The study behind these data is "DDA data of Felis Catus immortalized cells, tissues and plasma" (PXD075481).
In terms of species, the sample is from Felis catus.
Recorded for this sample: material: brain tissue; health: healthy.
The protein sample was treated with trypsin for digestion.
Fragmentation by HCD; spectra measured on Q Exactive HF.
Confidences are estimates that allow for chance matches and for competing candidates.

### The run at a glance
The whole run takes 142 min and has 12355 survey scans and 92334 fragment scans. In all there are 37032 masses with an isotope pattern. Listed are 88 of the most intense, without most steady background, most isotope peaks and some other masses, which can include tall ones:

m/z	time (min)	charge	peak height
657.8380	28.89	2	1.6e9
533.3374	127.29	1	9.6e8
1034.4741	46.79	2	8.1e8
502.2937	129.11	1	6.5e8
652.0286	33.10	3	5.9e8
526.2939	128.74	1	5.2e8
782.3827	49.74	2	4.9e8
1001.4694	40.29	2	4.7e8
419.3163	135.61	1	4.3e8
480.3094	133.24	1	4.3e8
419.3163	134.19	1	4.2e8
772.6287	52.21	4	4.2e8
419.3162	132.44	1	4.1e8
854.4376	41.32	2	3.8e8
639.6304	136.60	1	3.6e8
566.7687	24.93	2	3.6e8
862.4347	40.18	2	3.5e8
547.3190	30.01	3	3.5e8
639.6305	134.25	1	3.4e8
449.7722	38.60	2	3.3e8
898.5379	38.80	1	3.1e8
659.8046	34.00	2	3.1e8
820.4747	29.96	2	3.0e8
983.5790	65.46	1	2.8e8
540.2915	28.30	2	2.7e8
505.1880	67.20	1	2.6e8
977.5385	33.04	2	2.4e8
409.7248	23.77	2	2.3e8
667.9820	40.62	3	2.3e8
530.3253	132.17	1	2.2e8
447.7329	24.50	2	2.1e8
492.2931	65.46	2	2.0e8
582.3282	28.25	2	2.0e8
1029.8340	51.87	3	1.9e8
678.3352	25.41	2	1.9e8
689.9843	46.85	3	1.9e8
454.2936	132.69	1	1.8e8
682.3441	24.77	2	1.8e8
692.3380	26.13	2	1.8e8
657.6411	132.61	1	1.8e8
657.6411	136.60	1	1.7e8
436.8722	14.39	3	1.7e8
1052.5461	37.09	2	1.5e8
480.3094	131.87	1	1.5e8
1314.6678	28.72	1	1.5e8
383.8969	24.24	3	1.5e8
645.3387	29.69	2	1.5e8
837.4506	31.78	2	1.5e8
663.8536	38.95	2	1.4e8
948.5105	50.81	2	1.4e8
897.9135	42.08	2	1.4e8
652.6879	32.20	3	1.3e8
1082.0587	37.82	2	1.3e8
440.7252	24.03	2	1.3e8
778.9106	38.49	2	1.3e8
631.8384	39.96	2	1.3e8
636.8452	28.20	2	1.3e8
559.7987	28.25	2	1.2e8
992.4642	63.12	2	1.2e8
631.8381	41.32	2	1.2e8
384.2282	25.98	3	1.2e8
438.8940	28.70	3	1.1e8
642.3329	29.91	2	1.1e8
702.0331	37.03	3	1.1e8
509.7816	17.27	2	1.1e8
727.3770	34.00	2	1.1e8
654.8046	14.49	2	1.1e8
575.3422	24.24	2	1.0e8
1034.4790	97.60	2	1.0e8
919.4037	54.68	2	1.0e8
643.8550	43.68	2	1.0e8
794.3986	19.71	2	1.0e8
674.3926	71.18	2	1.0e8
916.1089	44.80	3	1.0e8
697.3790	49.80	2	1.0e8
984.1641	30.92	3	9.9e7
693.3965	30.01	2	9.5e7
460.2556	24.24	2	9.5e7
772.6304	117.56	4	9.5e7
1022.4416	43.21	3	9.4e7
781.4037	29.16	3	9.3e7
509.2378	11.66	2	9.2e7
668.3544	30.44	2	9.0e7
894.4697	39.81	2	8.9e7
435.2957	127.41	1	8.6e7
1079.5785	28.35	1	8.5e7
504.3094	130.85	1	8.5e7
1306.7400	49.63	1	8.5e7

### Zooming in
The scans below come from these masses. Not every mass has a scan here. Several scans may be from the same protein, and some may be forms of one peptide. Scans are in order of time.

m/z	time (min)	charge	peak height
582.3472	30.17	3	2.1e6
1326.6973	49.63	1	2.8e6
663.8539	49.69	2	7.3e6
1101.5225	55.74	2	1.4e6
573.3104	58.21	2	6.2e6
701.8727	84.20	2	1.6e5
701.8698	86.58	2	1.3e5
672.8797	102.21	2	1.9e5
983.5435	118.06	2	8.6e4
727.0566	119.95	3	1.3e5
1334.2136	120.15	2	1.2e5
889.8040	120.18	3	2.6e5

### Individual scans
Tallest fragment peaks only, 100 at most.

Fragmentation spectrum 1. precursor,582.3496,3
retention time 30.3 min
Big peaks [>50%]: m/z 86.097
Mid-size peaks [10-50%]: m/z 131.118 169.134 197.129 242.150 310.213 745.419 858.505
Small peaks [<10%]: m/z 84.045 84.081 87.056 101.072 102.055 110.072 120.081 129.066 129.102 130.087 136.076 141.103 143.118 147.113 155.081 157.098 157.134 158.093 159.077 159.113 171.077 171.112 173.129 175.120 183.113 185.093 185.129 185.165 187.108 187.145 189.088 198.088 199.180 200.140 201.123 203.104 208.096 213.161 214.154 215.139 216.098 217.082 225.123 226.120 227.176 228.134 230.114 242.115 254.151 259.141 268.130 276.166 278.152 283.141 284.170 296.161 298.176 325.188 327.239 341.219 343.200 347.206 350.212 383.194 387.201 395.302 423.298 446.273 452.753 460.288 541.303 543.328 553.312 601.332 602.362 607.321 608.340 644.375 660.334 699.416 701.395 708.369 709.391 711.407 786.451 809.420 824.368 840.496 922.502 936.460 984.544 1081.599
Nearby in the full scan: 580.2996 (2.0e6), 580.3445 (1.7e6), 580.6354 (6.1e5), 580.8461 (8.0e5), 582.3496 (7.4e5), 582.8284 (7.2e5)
Best match: LQPVLLPPTSPGVGNKK (prob. 0.99)
Protein: Collagen type VI alpha 3 chain (COL6A3, A0ABI7X184)
Matched peaks:
imm(Q-NH3)	84.045
imm(K-NH3)	84.081
imm(L/I)	86.097
imm(N)	87.056
imm(Q)	101.072
y1-H2O	129.102
y1-NH3	130.087
y1	147.113
a2	214.154
b2-NH3	225.123
int SPG	242.115
b2	242.150
int PGV	254.151
int PPT-H2O	278.152
int PPT	296.161
int PVL	310.213
int QPV	325.188
y7++	350.212
int PPTS	383.194
int PVLL	423.298
y4	446.273
y11++	541.303
int PGVGNK	553.312
y6	602.362
y7	699.416
y8	786.451
y10	984.544
y11	1081.599
Probable second peptide in the scan: GAILTTM(+15.99)LATR, charge 2, m/z 582.33; its peaks: b2 129.066, y1 175.120, y2 276.166, y3 347.206, y4 460.288, y5 607.321, y6 708.369, y7 809.420, y8 922.502

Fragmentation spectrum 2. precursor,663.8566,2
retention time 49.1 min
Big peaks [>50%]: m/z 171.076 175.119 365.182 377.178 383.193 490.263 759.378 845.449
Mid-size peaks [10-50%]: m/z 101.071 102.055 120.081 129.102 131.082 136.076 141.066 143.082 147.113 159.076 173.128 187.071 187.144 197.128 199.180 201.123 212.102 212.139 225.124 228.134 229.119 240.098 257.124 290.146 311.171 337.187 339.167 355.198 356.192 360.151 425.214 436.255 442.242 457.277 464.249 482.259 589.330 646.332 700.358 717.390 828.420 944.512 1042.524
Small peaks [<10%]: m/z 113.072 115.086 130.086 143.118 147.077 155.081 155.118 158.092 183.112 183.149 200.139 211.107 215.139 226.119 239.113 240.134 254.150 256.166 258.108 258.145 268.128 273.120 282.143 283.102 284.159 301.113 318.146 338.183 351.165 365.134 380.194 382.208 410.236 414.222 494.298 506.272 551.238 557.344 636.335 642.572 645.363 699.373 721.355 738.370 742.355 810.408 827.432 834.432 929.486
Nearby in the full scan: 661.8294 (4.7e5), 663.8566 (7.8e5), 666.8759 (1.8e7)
Best match: (-17.03)-QLGTVQQVISDR (prob. 0.99)
Protein: Collagen type VI alpha 3 chain (COL6A3, A0ABI7X184)
Matched peaks:
imm(Q)	101.071
int GT-CO	131.082
int GT-H2O	141.066
y1-NH3	158.092
int GT	159.076
int TV-CO	173.128
y1	175.119
int TV-H2O	183.112
a2	197.128
int VQ-CO	200.139
int TV	201.123
b2	225.124
int VQ	228.134
int GTV-H2O	240.134
a3	254.150
int QQ	257.124
int GTV	258.145
y2-NH3	273.120
b3	282.143
y2	290.146
a4	355.198
int VQQ	356.192
y3-NH3	360.151
b4-H2O	365.182
y3	377.178
b4	383.193
y7-H2O++	414.222
b5-H2O	464.249
b5	482.259
y4	490.263
y5	589.330
y6-H2O	699.373
y6-NH3	700.358
y6	717.390
b7-NH3	721.355
y7-H2O	827.432
y7-NH3	828.420
y7	845.449
y8	944.512

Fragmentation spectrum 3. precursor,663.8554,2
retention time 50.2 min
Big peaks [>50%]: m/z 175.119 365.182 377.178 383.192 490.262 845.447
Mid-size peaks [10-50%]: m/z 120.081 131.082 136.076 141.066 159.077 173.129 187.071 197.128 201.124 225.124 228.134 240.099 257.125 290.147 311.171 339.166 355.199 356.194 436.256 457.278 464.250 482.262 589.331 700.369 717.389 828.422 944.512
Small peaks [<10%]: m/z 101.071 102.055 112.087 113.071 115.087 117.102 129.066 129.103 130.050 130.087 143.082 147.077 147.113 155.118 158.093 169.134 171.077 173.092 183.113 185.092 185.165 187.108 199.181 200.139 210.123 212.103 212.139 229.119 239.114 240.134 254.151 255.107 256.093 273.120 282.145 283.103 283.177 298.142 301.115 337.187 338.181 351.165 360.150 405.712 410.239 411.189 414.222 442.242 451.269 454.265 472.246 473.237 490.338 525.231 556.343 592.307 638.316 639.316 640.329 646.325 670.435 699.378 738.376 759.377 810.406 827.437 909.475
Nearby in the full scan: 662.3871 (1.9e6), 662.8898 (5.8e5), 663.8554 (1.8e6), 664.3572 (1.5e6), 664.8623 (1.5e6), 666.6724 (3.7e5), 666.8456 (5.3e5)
The same precursor as scan 2. Shared peaks include that scan's y1, y2, y3, y4, y5, y6, y7 and y8.
Best match: (-17.03)-QLGTVQQVISDR (prob. 0.99)
Protein: Collagen type VI alpha 3 chain (COL6A3, A0ABI7X184)
Matched peaks:
imm(Q)	101.071
imm(R-NH3)	112.087
int GT-CO	131.082
int GT-H2O	141.066
y1-NH3	158.093
int GT	159.077
int TV-CO	173.129
y1	175.119
int TV-H2O	183.113
a2	197.128
int VQ-CO	200.139
int TV	201.124
b2	225.124
int VQ	228.134
a3	254.151
int QQ	257.125
y2-NH3	273.120
b3	282.145
y2	290.147
a4	355.199
int VQQ	356.194
y3-NH3	360.150
b4-H2O	365.182
y3	377.178
b4	383.192
y7-H2O++	414.222
a5	454.265
b5-H2O	464.250
y4-NH3	473.237
b5	482.262
y4	490.262
y5	589.331
b6-H2O	592.307
y6-H2O	699.378
y6-NH3	700.369
y6	717.389
b7	738.376
y7-H2O	827.437
y7-NH3	828.422
y7	845.447
y8	944.512

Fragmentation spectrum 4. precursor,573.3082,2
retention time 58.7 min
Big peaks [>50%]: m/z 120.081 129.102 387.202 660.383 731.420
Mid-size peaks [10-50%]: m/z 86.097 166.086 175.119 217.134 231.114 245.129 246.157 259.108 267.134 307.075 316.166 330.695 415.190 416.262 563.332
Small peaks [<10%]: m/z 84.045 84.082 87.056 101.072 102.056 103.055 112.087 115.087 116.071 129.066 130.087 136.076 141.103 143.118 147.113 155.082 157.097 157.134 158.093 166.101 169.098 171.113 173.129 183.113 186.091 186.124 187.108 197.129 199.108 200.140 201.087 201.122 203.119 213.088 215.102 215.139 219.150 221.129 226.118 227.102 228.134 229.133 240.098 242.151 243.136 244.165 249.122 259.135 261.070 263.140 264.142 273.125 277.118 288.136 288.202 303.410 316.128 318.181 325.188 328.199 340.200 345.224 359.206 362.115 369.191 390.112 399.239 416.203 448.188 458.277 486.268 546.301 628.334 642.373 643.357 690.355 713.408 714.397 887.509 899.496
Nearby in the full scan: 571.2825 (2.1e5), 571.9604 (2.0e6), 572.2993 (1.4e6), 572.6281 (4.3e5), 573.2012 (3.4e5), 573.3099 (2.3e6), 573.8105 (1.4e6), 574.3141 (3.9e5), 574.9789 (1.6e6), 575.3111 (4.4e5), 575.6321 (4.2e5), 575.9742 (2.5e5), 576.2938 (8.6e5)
Best match: (-17.03)-QFGVAPFAVAR (prob. 0.99)
Protein: Collagen type VI alpha 3 chain (COL6A3, A0ABI7X184)
Matched peaks:
a1	84.045
imm(Q)	101.072
imm(R-NH3)	112.087
imm(F)	120.081
int GV-CO	129.102
int AP-CO	141.103
int VA-CO	143.118
int GV	157.097
y1-NH3	158.093
int AP	169.098
int VA	171.113
y1	175.119
int PF-CO	217.134
int GVA	228.134
y2-NH3	229.133
a2	231.114
int AVA	242.151
int PF	245.129
y2	246.157
b2	259.108
a3	288.136
b3	316.128
int APF	316.166
int FAV	318.181
int GVAP	325.188
y3-NH3	328.199
y6++	330.695
y3	345.224
int APFA	387.202
y4-NH3	399.239
y4	416.262
int PFAVA	486.268
y5-NH3	546.301
y5	563.332
y6-NH3	643.357
y6	660.383
y7-NH3	714.397
y7	731.420
y9	887.509

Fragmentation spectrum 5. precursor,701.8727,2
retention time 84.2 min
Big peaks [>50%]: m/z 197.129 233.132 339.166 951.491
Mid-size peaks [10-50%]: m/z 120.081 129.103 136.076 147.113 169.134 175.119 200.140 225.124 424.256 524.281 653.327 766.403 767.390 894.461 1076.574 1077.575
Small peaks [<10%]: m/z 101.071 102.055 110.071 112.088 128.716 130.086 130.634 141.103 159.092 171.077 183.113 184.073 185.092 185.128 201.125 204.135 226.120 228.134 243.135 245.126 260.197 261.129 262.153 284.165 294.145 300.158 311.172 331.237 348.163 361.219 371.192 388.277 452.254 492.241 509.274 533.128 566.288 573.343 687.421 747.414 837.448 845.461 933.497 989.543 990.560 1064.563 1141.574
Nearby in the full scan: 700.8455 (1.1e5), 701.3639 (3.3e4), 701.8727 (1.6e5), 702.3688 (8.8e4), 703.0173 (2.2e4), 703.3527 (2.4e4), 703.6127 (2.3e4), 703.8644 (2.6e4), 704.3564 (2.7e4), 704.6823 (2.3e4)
Best match: (-17.03)-QINIGGALEYVSR (prob. 0.99)
Protein: Collagen type VI alpha 3 chain (COL6A3, A0ABI7X184)
Matched peaks:
imm(Q)	101.071
imm(E)	102.055
imm(R-NH3)	112.088
imm(Y)	136.076
y1	175.119
int AL	185.128
a2	197.129
int IN-CO	200.140
b2	225.124
int IN	228.134
int LE	243.135
y2-NH3	245.126
y2	262.153
a3	311.172
b3	339.166
y3	361.219
int GALE	371.192
a4	424.256
b4	452.254
b5-NH3	492.241
b5	509.274
y4	524.281
b6	566.288
y5	653.327
y6	766.403
y7	837.448
y8	894.461
y9-H2O	933.497
y9	951.491
y10	1064.563
b11	1141.574

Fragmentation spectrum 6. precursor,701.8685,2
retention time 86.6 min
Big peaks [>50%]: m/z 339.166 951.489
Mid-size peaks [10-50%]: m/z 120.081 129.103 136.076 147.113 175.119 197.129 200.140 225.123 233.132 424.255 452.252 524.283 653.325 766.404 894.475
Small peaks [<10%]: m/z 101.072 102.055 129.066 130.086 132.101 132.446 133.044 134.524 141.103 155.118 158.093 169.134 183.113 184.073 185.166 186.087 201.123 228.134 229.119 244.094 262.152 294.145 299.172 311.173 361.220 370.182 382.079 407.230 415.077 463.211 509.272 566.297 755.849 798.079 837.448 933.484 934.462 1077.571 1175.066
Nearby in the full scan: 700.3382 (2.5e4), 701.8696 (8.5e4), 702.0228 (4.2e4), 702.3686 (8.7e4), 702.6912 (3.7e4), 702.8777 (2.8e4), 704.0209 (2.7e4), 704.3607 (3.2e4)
The same precursor as scan 5, but 2 min later. Shared peaks include that scan's y2, y3, y4, y5, y6, y7, y8 and y9.
Best match: (-17.03)-QINIGGALEYVSR (prob. 0.99)
Protein: Collagen type VI alpha 3 chain (COL6A3, A0ABI7X184)
Matched peaks:
imm(Q)	101.072
imm(E)	102.055
int GA	129.066
imm(Y)	136.076
y1-NH3	158.093
y1	175.119
int GGA	186.087
a2	197.129
int IN-CO	200.140
b2	225.123
int IN	228.134
y2	262.152
int IGGA	299.172
a3	311.173
b3	339.166
y3	361.220
a4	424.255
b4	452.252
b5	509.272
y4	524.283
b6	566.297
y5	653.325
y6	766.404
y7	837.448
y8	894.475
y9-H2O	933.484
y9-NH3	934.462
y9	951.489

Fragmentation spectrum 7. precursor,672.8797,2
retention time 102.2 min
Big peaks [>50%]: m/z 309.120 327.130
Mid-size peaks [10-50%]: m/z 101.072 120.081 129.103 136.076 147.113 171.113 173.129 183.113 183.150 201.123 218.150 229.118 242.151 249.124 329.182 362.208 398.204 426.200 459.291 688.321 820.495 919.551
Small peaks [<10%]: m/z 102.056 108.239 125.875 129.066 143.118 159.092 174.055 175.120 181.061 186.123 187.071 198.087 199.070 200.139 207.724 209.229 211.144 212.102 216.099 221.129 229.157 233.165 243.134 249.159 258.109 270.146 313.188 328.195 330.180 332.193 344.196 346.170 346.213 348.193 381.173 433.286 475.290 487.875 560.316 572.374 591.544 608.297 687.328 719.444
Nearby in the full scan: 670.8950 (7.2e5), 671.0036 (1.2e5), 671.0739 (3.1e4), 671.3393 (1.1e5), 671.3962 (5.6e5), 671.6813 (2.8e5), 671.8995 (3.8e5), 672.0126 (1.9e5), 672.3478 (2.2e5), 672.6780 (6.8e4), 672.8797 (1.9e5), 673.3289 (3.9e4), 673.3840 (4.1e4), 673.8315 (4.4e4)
Best match: (-17.03)-QSQVVTFILQAK (prob. 0.99)
Protein: Collagen type VI alpha 3 chain (COL6A3, A0ABI7X184)
Matched peaks:
imm(Q)	101.072
imm(F)	120.081
y1-H2O	129.103
y1	147.113
b2-H2O	181.061
int SQ-H2O	198.087
b2	199.070
y2-H2O	200.139
y2-NH3	201.123
int SQ	216.099
y2	218.150
int TF-CO	221.129
int LQ	242.151
int TF	249.124
b3-H2O	309.120
int LQA	313.188
b3	327.130
y3-H2O	328.195
y3-NH3	329.182
int VTF-H2O	330.180
int TFI-H2O	344.196
y3	346.213
int VTF	348.193
int TFI	362.208
a4	398.204
b4	426.200
y4	459.291
int TFIL	475.290
y5	572.374
b6-H2O	608.297
y6	719.444
y7	820.495
y8	919.551

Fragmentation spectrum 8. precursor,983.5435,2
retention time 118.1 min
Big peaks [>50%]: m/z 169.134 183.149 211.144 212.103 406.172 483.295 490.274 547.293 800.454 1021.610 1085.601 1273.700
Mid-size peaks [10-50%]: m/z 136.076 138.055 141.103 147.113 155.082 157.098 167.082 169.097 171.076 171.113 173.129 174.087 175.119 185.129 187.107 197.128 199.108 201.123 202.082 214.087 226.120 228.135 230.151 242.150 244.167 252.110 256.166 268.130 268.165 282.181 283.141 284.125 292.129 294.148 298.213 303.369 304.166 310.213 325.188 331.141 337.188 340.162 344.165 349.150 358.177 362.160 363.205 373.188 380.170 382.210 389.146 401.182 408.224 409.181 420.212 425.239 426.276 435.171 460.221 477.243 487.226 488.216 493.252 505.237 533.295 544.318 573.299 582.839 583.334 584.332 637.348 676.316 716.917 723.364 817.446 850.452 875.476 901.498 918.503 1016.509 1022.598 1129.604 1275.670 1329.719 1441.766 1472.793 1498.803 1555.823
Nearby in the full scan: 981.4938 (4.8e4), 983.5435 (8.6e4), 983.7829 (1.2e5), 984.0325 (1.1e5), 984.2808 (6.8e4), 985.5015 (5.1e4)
Best match: LALLGGPAPNTGAALDFVLR (prob. 0.90)
Protein: Collagen type VI alpha 3 chain (COL6A3, A0ABI7X184)
Matched peaks:
y1	175.119
b2	185.129
b3	298.213
y12++	637.348
y19-NH3++	918.503
y12	1273.700
y15	1498.803
y16	1555.823

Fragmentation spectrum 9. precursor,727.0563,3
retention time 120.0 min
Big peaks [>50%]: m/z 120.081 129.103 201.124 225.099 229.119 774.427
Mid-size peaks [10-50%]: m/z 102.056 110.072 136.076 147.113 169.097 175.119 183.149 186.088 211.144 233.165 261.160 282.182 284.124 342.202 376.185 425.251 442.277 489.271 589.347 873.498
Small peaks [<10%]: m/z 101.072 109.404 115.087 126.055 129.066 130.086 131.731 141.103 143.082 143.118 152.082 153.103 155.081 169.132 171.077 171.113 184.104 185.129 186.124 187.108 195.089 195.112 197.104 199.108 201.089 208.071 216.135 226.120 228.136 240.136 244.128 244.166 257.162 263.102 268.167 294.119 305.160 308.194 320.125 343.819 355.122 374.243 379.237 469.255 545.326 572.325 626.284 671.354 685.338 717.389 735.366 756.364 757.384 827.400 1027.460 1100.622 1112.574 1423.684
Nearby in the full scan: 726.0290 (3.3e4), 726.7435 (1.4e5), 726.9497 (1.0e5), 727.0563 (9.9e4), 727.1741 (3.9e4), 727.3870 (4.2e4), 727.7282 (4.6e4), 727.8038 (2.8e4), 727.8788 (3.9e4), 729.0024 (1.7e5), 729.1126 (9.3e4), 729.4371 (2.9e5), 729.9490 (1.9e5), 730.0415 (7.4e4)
Best match: DILFLFDGSANLVGQFPAVR (prob. 0.90)
Protein: Collagen type VI alpha 3 chain (COL6A3, A0ABI7X184)
Matched peaks:
imm(Q)	101.072
imm(F)	120.081
int PA-CO	141.103
int AV-CO	143.118
int PA	169.097
int AV	171.113
y1	175.119
int AN	186.088
a2	201.124
int NL	228.136
b2	229.119
int LF-CO	233.165
y2-NH3	257.162
int LF	261.160
int FD	263.102
int PAV	268.167
int FDG	320.125
b3	342.202
int ILF	374.243
int LFD	376.185
y4-NH3	425.251
y4	442.277
b4	489.271
y5-NH3	572.325
y5	589.347
y7	774.427
y8	873.498
y10	1100.622

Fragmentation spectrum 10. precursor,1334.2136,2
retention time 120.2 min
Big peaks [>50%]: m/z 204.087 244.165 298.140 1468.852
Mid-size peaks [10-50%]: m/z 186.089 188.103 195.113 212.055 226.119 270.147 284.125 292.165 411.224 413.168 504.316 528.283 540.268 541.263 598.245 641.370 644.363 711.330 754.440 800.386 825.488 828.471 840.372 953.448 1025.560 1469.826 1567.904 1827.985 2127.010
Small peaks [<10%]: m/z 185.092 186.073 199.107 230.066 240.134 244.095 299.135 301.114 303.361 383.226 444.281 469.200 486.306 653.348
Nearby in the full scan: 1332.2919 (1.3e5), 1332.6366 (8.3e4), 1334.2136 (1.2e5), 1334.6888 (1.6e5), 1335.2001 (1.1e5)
Best match: NADPAELELM(+15.99)VPSPVFILAAESLPK (prob. 0.99)
Protein: Collagen type VI alpha 3 chain (COL6A3, A0ABI7X184)
Matched peaks:
b2	186.089
y2	244.165
int ADP	284.125
int PAE	298.140
b3	301.114
int PAEL	411.224
int DPAE	413.168
y4	444.281
b5	469.200
int PSPVF	528.283
int PAELE	540.268
b6	598.245
y6	644.363
int PAELEL	653.348
b7	711.330
b8	840.372
b9	953.448
y15	1567.904

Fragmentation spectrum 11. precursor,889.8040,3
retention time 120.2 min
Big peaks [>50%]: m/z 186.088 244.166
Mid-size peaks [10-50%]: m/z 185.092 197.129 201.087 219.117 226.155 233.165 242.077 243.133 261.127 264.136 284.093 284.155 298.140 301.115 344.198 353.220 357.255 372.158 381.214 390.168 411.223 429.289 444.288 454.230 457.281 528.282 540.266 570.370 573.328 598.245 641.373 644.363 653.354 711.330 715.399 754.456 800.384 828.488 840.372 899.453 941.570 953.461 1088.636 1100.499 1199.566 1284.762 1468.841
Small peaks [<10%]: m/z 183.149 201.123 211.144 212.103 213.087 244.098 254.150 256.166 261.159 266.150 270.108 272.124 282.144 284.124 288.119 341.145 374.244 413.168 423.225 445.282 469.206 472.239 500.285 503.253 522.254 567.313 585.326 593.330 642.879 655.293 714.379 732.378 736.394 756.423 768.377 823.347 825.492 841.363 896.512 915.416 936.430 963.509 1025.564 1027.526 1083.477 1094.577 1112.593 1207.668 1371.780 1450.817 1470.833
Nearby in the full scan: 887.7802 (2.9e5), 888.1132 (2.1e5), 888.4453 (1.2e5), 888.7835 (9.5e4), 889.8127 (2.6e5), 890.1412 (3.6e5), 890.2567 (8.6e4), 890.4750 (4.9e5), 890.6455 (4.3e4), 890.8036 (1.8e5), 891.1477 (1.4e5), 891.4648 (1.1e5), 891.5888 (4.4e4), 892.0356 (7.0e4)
The same neutral mass as scan 10, in a different charge state and at about the same time. Shared peaks include scan 10's b5, b6, b7, b8, b9, y2, y4 and y6.
Best match: NADPAELELM(+15.99)VPSPVFILAAESLPK (prob. 0.99)
Protein: Collagen type VI alpha 3 chain (COL6A3, A0ABI7X184)
Matched peaks:
int LP-CO	183.149
int PS	185.092
b2	186.088
int VP	197.129
int AE	201.087
int SL	201.123
int LP	211.144
int DP	213.087
y2-H2O	226.155
int FI-CO	233.165
int EL	243.133
y2	244.166
int LAA	256.166
int LM(+15.99)	261.127
int FI	261.159
int PSP-H2O	264.136
int AES-H2O	270.108
int AAE	272.124
int PSP	282.144
b3-NH3	284.093
int ADP	284.124
int AES	288.119
int PAE	298.140
b3	301.115
int PVF	344.198
y3	357.255
int ELM(+15.99)-H2O	372.158
int FIL	374.244
int VPSP	381.214
int ELM(+15.99)	390.168
int PAEL	411.223
int DPAE	413.168
y4	444.288
int FILA	445.282
int PVFI	457.281
b5	469.206
int LELM(+15.99)	503.253
int PSPVF	528.282
int PAELE	540.266
int PVFIL	570.370
y5	573.328
b6	598.245
y12++	642.879
y6	644.363
int PAELEL	653.354
b7	711.330
y7	715.399
b8-NH3	823.347
y8	828.488
b8	840.372
b9-NH3	936.430
y9	941.570
b9	953.461
b10-NH3	1083.477
y10	1088.636
b10	1100.499
b11	1199.566
y12	1284.762
y13	1371.780
y14-H2O	1450.817
y14	1468.841

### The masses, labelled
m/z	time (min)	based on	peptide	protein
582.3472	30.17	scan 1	LQPVLLPPTSPGVGNKK	COL6A3
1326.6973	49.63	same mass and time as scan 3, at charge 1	(-17.03)-QLGTVQQVISDR	COL6A3
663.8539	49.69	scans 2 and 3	(-17.03)-QLGTVQQVISDR	COL6A3
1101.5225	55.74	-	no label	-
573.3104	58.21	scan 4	(-17.03)-QFGVAPFAVAR	COL6A3
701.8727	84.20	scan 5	(-17.03)-QINIGGALEYVSR	COL6A3
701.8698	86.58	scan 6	(-17.03)-QINIGGALEYVSR	COL6A3
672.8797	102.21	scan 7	(-17.03)-QSQVVTFILQAK	COL6A3
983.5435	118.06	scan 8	LALLGGPAPNTGAALDFVLR	COL6A3
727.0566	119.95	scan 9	DILFLFDGSANLVGQFPAVR	COL6A3
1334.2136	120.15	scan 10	NADPAELELM(+15.99)VPSPVFILAAESLPK	COL6A3
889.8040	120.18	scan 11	NADPAELELM(+15.99)VPSPVFILAAESLPK	COL6A3

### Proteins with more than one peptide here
- Scans 1, 2, 3, 4, 5, 6, 7, 8, 9, 10 and 11: 8 peptides of Collagen type VI alpha 3 chain (COL6A3, A0ABI7X184). These scans cover residues 631-650, 759-795, 892-911, 987-998, 1010-1026, 1103-1115 and 1155-1165 of its 2972 residues.